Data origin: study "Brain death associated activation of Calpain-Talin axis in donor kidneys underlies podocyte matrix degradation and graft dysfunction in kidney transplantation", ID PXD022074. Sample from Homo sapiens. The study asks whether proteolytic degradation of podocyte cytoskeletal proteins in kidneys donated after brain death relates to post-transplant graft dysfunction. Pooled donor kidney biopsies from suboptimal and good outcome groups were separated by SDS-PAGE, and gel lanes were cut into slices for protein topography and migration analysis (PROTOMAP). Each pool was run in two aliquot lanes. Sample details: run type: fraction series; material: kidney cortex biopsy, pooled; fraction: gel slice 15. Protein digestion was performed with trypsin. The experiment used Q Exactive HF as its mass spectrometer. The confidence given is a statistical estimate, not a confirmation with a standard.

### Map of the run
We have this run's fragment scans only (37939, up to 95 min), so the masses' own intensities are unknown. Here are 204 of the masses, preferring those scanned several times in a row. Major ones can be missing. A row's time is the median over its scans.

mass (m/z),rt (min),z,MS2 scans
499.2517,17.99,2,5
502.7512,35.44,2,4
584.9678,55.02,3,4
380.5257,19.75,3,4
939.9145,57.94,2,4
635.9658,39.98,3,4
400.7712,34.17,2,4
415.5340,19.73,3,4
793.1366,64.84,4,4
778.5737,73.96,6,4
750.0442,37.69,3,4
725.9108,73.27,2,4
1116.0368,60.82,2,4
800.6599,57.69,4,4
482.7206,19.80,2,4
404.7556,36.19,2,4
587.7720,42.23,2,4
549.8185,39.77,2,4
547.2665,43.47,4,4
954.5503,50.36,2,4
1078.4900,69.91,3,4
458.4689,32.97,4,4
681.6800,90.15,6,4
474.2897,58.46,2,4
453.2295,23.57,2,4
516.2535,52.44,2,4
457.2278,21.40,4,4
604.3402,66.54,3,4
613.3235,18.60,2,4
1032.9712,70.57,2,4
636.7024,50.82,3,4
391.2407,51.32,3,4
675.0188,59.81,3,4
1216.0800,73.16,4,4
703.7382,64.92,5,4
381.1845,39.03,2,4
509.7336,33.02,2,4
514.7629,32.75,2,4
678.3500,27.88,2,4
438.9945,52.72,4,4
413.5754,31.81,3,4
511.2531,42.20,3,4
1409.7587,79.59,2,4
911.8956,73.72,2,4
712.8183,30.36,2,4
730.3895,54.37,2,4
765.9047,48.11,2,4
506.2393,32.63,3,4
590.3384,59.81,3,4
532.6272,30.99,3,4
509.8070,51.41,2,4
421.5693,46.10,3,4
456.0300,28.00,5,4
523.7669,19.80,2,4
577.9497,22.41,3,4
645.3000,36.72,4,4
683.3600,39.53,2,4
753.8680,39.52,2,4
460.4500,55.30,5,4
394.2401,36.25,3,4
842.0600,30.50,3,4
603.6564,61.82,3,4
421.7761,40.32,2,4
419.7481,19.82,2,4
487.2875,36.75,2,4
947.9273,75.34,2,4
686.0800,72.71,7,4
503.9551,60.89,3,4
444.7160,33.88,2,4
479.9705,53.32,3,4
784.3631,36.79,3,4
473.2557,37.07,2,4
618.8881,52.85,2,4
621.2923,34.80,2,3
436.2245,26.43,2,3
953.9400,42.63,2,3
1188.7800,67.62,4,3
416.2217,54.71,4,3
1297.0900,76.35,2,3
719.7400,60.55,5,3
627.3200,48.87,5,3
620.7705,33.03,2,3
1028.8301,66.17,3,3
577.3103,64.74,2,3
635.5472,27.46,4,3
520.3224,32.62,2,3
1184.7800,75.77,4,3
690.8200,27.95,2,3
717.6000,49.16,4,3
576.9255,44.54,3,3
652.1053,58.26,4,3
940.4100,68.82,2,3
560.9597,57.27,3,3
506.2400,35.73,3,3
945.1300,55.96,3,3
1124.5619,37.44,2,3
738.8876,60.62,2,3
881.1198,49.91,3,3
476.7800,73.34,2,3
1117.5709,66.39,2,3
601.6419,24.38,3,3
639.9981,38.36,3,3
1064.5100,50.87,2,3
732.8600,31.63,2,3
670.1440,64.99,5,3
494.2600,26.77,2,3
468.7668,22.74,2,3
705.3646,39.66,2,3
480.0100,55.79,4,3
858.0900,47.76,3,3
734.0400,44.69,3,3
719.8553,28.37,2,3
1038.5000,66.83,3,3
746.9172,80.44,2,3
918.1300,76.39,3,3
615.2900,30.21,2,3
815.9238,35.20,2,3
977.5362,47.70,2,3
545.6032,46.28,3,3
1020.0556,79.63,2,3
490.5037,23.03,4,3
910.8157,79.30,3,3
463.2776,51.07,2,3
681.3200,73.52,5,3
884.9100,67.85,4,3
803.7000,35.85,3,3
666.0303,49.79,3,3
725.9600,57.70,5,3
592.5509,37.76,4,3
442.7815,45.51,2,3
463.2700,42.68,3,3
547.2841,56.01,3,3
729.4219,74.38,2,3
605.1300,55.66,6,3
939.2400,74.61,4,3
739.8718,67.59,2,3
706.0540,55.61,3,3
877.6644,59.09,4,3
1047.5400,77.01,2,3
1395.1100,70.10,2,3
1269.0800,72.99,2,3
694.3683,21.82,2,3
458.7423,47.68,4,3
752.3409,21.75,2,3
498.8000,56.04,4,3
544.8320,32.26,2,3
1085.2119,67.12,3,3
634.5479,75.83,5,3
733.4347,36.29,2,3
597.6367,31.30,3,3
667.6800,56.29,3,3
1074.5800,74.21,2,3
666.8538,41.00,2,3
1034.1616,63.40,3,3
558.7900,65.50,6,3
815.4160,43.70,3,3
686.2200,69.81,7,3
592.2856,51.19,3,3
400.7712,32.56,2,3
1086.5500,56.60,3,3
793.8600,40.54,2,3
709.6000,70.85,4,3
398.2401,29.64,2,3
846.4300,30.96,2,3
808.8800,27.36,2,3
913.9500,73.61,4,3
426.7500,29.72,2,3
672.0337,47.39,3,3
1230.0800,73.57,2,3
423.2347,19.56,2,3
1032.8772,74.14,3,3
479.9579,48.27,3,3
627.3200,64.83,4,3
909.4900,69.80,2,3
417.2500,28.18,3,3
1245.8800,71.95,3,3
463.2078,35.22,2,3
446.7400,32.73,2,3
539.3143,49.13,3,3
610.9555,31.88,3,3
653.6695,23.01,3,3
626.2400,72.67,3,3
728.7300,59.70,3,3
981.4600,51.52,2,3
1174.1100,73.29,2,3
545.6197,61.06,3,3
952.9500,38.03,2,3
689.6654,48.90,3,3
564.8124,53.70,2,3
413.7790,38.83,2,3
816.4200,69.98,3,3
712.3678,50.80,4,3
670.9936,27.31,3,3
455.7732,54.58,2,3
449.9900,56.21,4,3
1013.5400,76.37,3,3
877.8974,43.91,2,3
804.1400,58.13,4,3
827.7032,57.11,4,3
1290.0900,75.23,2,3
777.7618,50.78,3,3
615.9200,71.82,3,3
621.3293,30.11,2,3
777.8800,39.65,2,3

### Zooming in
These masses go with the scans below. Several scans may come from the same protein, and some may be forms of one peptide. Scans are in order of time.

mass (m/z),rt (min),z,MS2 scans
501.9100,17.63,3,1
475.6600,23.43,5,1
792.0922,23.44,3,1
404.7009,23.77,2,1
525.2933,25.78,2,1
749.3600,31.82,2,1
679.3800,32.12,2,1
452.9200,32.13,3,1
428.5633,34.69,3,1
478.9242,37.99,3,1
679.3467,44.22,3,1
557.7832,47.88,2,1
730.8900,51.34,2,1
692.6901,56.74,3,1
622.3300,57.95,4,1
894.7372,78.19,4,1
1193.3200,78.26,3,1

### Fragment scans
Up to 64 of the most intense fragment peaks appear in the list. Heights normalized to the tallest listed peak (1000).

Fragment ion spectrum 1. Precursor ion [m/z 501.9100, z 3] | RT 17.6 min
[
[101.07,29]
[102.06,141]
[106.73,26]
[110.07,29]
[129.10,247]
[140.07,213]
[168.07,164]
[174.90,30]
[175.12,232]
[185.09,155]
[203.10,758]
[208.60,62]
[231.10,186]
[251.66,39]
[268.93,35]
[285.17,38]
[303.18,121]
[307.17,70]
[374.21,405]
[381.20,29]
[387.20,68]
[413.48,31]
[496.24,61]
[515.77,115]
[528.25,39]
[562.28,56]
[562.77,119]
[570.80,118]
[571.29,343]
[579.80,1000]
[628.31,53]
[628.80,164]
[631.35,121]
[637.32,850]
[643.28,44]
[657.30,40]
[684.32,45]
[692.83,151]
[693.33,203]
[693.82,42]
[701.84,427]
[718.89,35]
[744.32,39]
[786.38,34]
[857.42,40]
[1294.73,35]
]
Proposed peptide: TEDQRNEEKAQR [almost certain, 99%]
Protein: Guanine nucleotide-binding protein G(s) subunit alpha isoforms short (GNAS, P63092)
Assigned peaks: immonium Q 101.07 | immonium E 102.06 | y1 175.12 | a2 203.10 | b2 231.10 | y4²⁺ 251.66 | y2-H2O 285.17 | y2 303.18 | y5-H2O²⁺ 307.17 | y3 374.21 | prec-NH3³⁺ 496.24 | y8²⁺ 515.77 | internal QRNE 528.25 | y9-H2O²⁺ 570.80 | y9-NH3²⁺ 571.29 | y9²⁺ 579.80 | y10-H2O²⁺ 628.31 | y10-NH3²⁺ 628.80 | y5 631.35 | y10²⁺ 637.32 | y11-H2O²⁺ 692.83 | y11-NH3²⁺ 693.33 | y11²⁺ 701.84 | b6 744.32 | y7-NH3 857.42

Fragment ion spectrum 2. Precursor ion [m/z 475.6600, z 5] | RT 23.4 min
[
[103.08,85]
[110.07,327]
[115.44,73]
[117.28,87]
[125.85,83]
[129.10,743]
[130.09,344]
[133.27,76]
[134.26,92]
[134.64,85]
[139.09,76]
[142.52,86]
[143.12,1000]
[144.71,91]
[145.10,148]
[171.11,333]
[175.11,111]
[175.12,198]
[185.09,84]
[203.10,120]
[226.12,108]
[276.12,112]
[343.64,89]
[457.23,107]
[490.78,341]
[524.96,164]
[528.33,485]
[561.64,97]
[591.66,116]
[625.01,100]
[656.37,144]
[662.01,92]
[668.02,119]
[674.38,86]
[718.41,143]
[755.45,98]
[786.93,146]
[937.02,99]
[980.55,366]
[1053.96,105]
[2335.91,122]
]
Proposed peptide: AVTTETAQHAQGAKPQVQPQKR [highly likely, 90%]
Protein: Ferrochelatase, mitochondrial (FECH, P22830)
Assigned peaks: immonium H 110.07 | a2 143.12 | b2 171.11 | y1 175.12 | internal TT-H2O 185.09 | internal TT 203.10 | internal PQ 226.12 | y8²⁺ 490.78 | y14³⁺ 524.96 | y4 528.33 | y17³⁺ 625.01 | y18³⁺ 668.02 | y12-NH3²⁺ 674.38 | y13²⁺ 718.41 | y6 755.45 | y14²⁺ 786.93 | y17²⁺ 937.02 | y8 980.55

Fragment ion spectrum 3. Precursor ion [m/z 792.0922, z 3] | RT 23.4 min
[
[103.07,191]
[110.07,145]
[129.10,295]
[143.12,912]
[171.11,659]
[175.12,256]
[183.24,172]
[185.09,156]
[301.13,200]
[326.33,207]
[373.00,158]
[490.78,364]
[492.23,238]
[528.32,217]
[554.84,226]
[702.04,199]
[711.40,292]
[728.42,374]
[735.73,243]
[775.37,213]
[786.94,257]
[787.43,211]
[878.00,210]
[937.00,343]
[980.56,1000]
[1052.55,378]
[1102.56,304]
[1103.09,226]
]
The same neutral mass as scan 2, in a different charge state and at about the same time. The peaks in common include scan 2's b2, y1, y4, y8, y8²⁺ and y14²⁺.
Proposed peptide: AVTTETAQHAQGAKPQVQPQKR [highly likely, 90%]
Protein: Ferrochelatase, mitochondrial (FECH, P22830)
Assigned peaks: immonium H 110.07 | a2 143.12 | b2 171.11 | y1 175.12 | y8²⁺ 490.78 | y4 528.32 | y9²⁺ 554.84 | y14²⁺ 786.94 | y17²⁺ 937.00 | y8 980.56 | y20²⁺ 1102.56

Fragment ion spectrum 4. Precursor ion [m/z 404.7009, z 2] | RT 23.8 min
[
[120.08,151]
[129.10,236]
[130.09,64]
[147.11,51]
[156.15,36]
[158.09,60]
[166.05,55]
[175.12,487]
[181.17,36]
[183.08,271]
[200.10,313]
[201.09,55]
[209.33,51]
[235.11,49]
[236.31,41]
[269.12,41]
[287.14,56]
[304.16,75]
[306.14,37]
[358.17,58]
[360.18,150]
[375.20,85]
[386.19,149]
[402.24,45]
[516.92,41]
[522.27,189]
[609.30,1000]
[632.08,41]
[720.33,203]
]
Proposed peptide: AQSFAER [almost certain, 99%]
Protein: Phosphoribosyl pyrophosphate synthase-associated protein 2 (PRPSAP2, O60256)
Assigned peaks: immonium F 120.08 | y1-NH3 158.09 | y1 175.12 | b2-NH3 183.08 | b2 200.10 | internal AE 201.09 | internal SF 235.11 | b3-H2O 269.12 | b3 287.14 | y2 304.16 | y3-NH3 358.17 | y6-H2O²⁺ 360.18 | y3 375.20 | y4 522.27 | y5 609.30 | y6-NH3 720.33

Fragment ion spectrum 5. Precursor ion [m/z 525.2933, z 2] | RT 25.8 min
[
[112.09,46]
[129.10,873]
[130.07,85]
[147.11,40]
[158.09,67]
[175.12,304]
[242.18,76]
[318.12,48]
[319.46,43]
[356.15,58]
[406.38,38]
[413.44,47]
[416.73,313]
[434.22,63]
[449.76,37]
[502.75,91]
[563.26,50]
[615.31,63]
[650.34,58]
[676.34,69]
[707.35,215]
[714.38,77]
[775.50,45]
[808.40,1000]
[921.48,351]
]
Proposed peptide: KLTGSTVGMR [almost certain, 99%]
Protein: Diphosphomevalonate decarboxylase (MVD, P53602)
Assigned peaks: immonium R-NH3 112.09 | y1-NH3 158.09 | y1 175.12 | b2 242.18 | y7 707.35 | y8 808.40 | y9 921.48

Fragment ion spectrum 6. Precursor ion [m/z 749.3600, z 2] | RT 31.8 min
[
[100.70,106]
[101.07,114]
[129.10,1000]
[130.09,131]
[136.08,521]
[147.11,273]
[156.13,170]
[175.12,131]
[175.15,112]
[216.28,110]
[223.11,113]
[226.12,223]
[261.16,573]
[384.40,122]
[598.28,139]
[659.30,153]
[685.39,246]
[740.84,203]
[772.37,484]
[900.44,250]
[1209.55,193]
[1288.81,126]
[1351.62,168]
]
Proposed peptide: NC[+57.0215]RDLLQSSYNK [highly likely, 90%]
Protein: Small ribosomal subunit protein mS29 (DAP3, P51398)
Assigned peaks: immonium Q 101.07 | y1-H2O 129.10 | y1-NH3 130.09 | immonium Y 136.08 | y1 147.11 | y2 261.16 | y5 598.28 | b5 659.30 | prec-NH3²⁺ 740.84 | b6 772.37 | b7 900.44 | b11 1351.62

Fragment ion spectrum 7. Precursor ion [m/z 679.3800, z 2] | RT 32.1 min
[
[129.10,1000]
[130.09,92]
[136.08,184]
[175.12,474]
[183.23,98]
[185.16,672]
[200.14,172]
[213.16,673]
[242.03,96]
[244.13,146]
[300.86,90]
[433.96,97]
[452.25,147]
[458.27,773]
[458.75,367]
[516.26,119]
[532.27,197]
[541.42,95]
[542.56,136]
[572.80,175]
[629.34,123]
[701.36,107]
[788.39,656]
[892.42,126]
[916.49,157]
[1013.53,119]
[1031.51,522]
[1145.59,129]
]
Proposed peptide: VLLDKSNEPSVR selected as M+1 [almost certain, 99%]
Protein: Protein arginine methyltransferase NDUFAF7, mitochondrial (NDUFAF7, Q7L592)
Assigned peaks: y1 175.12 | a2 185.16 | b2 213.16 | internal DK 244.13 | y4 458.27 | y8²⁺ 458.75 | y9²⁺ 516.26 | y10²⁺ 572.80 | y11²⁺ 629.34 | y6 701.36 | y7 788.39 | y8 916.49 | y9 1031.51

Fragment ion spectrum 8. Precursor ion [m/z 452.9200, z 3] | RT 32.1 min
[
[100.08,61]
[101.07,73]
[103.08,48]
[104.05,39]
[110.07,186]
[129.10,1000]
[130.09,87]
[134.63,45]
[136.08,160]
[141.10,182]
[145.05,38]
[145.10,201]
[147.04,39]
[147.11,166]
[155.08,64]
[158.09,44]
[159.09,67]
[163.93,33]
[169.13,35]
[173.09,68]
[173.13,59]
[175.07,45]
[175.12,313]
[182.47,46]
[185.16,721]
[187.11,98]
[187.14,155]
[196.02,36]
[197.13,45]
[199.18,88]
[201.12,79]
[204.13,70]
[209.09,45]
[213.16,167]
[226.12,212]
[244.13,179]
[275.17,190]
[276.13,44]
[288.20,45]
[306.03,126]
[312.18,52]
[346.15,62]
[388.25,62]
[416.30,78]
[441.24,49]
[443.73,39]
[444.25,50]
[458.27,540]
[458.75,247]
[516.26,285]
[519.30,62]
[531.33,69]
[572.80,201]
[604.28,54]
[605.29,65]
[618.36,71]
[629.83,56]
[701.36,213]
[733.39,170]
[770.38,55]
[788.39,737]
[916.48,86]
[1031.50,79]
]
Proposed peptide: VLLDKSNEPSVR [almost certain, 99%]
Protein: Protein arginine methyltransferase NDUFAF7, mitochondrial (NDUFAF7, Q7L592)
Assigned peaks: y1-NH3 158.09 | y1 175.12 | a2 185.16 | internal SV 187.11 | b2 213.16 | internal DK 244.13 | y4-NH3 441.24 | internal LDKS 444.25 | y4 458.27 | y8²⁺ 458.75 | y9²⁺ 516.26 | y10²⁺ 572.80 | y6 701.36 | y7-H2O 770.38 | y7 788.39 | y8 916.48
Likely co-fragmented peptide: ATDVMIAGK (2+, m/z 453.24): y1 147.11 | b2 173.09 | y2 204.13 | y3 275.17 | y4 388.25 | y5 519.30 | y6 618.36 | y7 733.39

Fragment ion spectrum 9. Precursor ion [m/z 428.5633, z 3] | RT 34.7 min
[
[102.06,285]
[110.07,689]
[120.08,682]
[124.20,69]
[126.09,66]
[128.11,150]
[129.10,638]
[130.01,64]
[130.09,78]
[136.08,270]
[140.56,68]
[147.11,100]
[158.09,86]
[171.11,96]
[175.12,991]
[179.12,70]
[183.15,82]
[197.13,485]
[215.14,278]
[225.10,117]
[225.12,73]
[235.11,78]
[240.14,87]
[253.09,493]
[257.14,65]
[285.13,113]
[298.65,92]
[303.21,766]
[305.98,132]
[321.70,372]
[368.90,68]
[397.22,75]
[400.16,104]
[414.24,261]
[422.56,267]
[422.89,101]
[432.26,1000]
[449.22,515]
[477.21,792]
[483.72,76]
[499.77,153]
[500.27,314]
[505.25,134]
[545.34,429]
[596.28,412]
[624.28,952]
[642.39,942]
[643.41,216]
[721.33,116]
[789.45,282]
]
Proposed peptide: ELDHFPLEKR [almost certain, 99%]
Protein: Ferrochelatase, mitochondrial (FECH, P22830)
Assigned peaks: a1 102.06 | immonium H 110.07 | immonium F 120.08 | y1-NH3 158.09 | y1 175.12 | a2 215.14 | internal DH-CO 225.10 | b2-H2O 225.12 | internal DH 253.09 | internal HF-CO 257.14 | internal HF 285.13 | y2 303.21 | y5²⁺ 321.70 | internal DHF 400.16 | y3-H2O 414.24 | prec-H2O³⁺ 422.56 | prec-NH3³⁺ 422.89 | y3 432.26 | b4-H2O 477.21 | y4 545.34 | b5-H2O 624.28 | y5 642.39 | b6-H2O 721.33

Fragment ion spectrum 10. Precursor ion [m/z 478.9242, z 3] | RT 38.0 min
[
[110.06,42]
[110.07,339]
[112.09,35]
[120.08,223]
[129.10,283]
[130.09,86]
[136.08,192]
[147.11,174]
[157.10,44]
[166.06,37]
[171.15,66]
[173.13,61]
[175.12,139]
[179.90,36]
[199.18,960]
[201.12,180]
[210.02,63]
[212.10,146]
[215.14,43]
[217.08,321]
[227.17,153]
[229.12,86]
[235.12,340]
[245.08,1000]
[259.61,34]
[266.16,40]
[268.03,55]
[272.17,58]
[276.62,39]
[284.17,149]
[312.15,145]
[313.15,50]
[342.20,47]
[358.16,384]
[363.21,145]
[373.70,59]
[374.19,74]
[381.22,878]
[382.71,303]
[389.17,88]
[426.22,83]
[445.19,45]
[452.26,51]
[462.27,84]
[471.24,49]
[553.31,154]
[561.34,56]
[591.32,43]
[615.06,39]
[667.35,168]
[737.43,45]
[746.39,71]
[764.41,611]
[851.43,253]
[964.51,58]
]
Proposed peptide: LLDELSPNTAPHK [almost certain, 99%]
Protein: Ferrochelatase, mitochondrial (FECH, P22830)
Assigned peaks: immonium H 110.07 | y1-H2O 129.10 | y1-NH3 130.09 | y1 147.11 | internal LS-CO 173.13 | a2 199.18 | internal LS 201.12 | internal PN 212.10 | internal DE-CO 217.08 | b2 227.17 | internal LD 229.12 | internal PH 235.12 | internal DE 245.08 | y2-H2O 266.16 | y2 284.17 | internal PNT 313.15 | b3 342.20 | internal LDE 358.16 | y3-H2O 363.21 | y7-H2O²⁺ 373.70 | y7-NH3²⁺ 374.19 | y3 381.22 | y7²⁺ 382.71 | y8²⁺ 426.22 | internal DELS 445.19 | y4 452.26 | b4 471.24 | y5 553.31 | y6 667.35 | y7-H2O 746.39 | y7 764.41 | y8 851.43 | y9 964.51

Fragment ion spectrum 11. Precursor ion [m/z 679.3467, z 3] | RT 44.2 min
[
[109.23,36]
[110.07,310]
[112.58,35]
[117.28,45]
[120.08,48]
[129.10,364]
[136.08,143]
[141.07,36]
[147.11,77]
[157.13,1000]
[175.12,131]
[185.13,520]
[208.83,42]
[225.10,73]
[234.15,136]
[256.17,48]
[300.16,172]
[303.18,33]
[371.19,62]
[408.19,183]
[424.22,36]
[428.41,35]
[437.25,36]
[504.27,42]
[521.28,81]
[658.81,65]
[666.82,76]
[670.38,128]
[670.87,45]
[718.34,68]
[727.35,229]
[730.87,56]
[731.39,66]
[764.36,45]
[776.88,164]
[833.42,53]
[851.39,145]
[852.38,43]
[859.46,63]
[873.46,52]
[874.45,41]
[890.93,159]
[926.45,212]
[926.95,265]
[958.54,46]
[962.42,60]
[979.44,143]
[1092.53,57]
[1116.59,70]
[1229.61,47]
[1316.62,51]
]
Proposed peptide: ALADLVHSHIQSNELC[+71.0371]SK [highly likely, 90%]
Protein: Ferrochelatase, mitochondrial (FECH, P22830)
Assigned peaks: immonium H 110.07 | y1-H2O 129.10 | y1 147.11 | a2 157.13 | b2 185.13 | internal HS 225.10 | y2 234.15 | b3 256.17 | internal LAD 300.16 | b4 371.19 | y3 408.19 | internal LVHS 437.25 | y4 521.28 | y11²⁺ 658.81 | y12-H2O²⁺ 718.34 | y12²⁺ 727.35 | y6 764.36 | y13²⁺ 776.88 | y14²⁺ 833.42 | y7 851.39 | y15²⁺ 890.93 | y16²⁺ 926.45 | y16²⁺ isotope 926.95 | y8-NH3 962.42 | y8 979.44 | y9 1092.53 | y10 1229.61 | y11 1316.62

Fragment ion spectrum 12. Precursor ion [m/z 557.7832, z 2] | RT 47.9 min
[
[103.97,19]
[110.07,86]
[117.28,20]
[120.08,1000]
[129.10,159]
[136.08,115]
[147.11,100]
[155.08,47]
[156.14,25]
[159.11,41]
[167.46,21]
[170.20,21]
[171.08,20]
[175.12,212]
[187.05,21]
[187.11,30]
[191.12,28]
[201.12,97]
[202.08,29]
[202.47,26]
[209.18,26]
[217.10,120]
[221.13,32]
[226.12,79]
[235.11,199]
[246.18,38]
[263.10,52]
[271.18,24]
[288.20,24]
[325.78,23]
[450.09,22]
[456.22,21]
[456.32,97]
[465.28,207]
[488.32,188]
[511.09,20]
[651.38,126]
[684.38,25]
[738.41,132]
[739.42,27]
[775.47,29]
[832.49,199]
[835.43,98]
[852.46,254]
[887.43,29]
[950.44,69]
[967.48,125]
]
Proposed peptide: FDNSYSLLR [highly likely, 90%]
Protein: Protein TMED8 (TMED8, Q6PL24)
Assigned peaks: immonium F 120.08 | immonium Y 136.08 | y1 175.12 | internal SL 201.12 | internal NS 202.08 | a2 235.11 | b2 263.10 | y2-NH3 271.18 | y2 288.20 | y4 488.32 | y5 651.38 | y6 738.41 | y7-NH3 835.43 | y7 852.46 | y8 967.48

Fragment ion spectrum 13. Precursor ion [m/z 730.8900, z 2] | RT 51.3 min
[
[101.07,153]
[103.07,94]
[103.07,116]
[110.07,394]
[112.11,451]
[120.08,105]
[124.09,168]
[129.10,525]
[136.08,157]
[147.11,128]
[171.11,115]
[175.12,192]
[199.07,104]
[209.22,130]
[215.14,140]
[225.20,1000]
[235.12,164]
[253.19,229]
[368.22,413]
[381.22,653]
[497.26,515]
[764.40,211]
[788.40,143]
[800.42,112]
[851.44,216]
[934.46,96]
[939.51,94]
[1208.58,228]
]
Relative to scan 10, this peptide measures about 26.01 Da heavier. Recurring here: scan 10's y1, y3, y7 and y8. Moved by the same mass: scan 10's b2 to 253.19, b3 to 368.22, b4 to 497.26.
Proposed peptide: [+26.0157]-LLDELSPNTAPHK [highly likely, 90%]
Protein: Ferrochelatase, mitochondrial (FECH, P22830)
Assigned peaks: immonium H 110.07 | a1 112.11 | y1-H2O 129.10 | y1 147.11 | a2 225.20 | internal PH 235.12 | b2 253.19 | b3 368.22 | y3 381.22 | b4 497.26 | y7 764.40 | y8 851.44 | y11 1208.58

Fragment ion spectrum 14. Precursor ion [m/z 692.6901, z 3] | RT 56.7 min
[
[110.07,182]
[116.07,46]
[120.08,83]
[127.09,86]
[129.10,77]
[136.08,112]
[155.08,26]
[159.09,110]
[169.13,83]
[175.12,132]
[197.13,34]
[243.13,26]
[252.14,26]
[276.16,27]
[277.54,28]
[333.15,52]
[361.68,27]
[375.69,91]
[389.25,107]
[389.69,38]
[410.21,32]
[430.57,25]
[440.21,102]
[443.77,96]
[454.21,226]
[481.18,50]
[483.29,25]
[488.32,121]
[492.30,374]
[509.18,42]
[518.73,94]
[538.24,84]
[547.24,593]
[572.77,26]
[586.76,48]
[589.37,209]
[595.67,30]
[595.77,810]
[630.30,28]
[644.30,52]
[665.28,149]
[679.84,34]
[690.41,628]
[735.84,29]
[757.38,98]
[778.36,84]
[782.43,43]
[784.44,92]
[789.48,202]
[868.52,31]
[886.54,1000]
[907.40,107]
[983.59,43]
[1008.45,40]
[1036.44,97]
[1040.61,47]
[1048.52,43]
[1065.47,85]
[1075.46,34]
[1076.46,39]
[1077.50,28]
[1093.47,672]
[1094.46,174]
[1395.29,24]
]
Proposed peptide: C[+57.0215]DLYLLEEGPPVTTVLTR [highly likely, 90%]
Protein: Pyruvate dehydrogenase E1 component subunit alpha, testis-specific form, mitochondrial (PDHA2, P29803)
Assigned peaks: internal GP-CO 127.09 | immonium Y 136.08 | internal GP 155.08 | internal PV-CO 169.13 | y1 175.12 | internal PV 197.13 | internal LE 243.13 | internal GPP 252.14 | y2 276.16 | y3 389.25 | y8²⁺ 443.77 | y9-H2O²⁺ 483.29 | y4 488.32 | y9²⁺ 492.30 | y5 589.37 | y6 690.41 | y7 789.48 | y8-H2O 868.52 | y8 886.54 | y9 983.59 | y10 1040.61 | b9-H2O 1075.46 | b9-H2O isotope 1076.46

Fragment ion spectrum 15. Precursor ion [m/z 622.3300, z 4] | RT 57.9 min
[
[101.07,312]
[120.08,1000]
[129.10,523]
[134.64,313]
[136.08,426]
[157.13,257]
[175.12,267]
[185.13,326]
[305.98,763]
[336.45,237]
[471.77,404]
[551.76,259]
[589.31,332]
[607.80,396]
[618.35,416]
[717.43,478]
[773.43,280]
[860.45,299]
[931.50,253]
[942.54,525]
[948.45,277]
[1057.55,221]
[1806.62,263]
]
Proposed peptide: TPQGWREVFVDIDPQVSDKLR selected as M+1 [highly likely, 90%]
Protein: Protein arginine methyltransferase NDUFAF7, mitochondrial (NDUFAF7, Q7L592)
Assigned peaks: immonium Q 101.07 | immonium F 120.08 | y1 175.12 | y8²⁺ 471.77 | y5 618.35 | y6 717.43 | y8 942.54 | y9 1057.55

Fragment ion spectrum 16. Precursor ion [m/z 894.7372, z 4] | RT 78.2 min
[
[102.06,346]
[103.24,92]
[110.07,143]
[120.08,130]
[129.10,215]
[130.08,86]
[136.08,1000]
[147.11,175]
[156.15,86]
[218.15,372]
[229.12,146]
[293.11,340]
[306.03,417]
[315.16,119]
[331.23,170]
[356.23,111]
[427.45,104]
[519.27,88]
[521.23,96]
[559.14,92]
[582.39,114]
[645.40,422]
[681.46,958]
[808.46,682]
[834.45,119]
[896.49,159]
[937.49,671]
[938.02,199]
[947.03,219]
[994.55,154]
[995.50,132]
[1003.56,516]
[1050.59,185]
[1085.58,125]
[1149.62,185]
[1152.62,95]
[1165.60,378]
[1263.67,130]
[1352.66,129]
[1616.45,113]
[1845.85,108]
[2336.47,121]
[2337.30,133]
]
Proposed peptide: KNILLVPIAFTSDHIETLYELDIEYSQVLAK [almost certain, 99%]
Protein: Ferrochelatase, mitochondrial (FECH, P22830)
Assigned peaks: immonium E 102.06 | immonium H 110.07 | immonium F 120.08 | y1-H2O 129.10 | y1-NH3 130.08 | immonium Y 136.08 | y1 147.11 | y2 218.15 | internal LD 229.12 | internal YE 293.11 | internal SQV 315.16 | y3 331.23 | b3 356.23 | b5 582.39 | y6 645.40 | b6 681.46 | y7 808.46 | b16²⁺ 896.49 | y8 937.49 | b17-H2O²⁺ 938.02 | b17²⁺ 947.03 | b18-H2O²⁺ 994.55 | b18²⁺ 1003.56 | y9 1050.59 | b20²⁺ 1149.62 | y10 1165.60 | b22²⁺ 1263.67

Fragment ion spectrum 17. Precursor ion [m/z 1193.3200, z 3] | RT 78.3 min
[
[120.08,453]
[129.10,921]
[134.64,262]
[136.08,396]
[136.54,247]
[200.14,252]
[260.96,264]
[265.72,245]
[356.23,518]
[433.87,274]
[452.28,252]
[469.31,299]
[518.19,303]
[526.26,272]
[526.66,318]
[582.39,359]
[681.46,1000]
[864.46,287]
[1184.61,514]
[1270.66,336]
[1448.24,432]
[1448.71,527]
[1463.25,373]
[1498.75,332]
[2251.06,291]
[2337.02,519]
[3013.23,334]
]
Proposed peptide: KNILLVPIAFTSDHIETLYELDIEYSQVLAK selected as M+2 [about even, 60%]
Protein: Ferrochelatase, mitochondrial (FECH, P22830), if the peptide is right
Assigned peaks: immonium F 120.08 | y1-H2O 129.10 | immonium Y 136.08 | y2-H2O 200.14 | b3 356.23 | b4-NH3 452.28 | b4 469.31 | b5 582.39 | b6 681.46 | y25²⁺ 1448.24

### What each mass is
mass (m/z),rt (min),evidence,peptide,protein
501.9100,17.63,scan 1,TEDQRNEEKAQR,GNAS
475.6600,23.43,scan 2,AVTTETAQHAQGAKPQVQPQKR,FECH
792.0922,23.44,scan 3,AVTTETAQHAQGAKPQVQPQKR,FECH
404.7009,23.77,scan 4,AQSFAER,PRPSAP2
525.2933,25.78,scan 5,KLTGSTVGMR,MVD
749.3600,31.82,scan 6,NC[+57.0215]RDLLQSSYNK,DAP3
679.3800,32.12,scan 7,VLLDKSNEPSVR selected as M+1,NDUFAF7
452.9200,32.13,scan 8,VLLDKSNEPSVR,NDUFAF7
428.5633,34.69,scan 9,ELDHFPLEKR,FECH
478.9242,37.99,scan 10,LLDELSPNTAPHK,FECH
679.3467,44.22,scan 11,ALADLVHSHIQSNELC[+71.0371]SK,FECH
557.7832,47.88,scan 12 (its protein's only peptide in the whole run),FDNSYSLLR,TMED8 (rests on one peptide)
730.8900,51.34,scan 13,[+26.0157]-LLDELSPNTAPHK,FECH
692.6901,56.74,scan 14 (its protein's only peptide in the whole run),C[+57.0215]DLYLLEEGPPVTTVLTR,PDHA2 (rests on one peptide)
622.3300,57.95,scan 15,TPQGWREVFVDIDPQVSDKLR selected as M+1,NDUFAF7
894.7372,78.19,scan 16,KNILLVPIAFTSDHIETLYELDIEYSQVLAK,FECH
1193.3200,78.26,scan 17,KNILLVPIAFTSDHIETLYELDIEYSQVLAK selected as M+2 (uncertain),"FECH, if the peptide is right"

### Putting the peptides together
- Scans 2, 3, 9, 10, 11, 13 and 16: 5 peptides of Ferrochelatase, mitochondrial (FECH, P22830). These scans cover residues 44-65, 146-158, 244-253, 328-358 and 380-397 of its 423 residues. Scan 17 may belong here too.
- Scans 7, 8 and 15: 2 peptides of Protein arginine methyltransferase NDUFAF7, mitochondrial (NDUFAF7, Q7L592). These scans cover residues 229-249 and 371-382 of its 441 residues.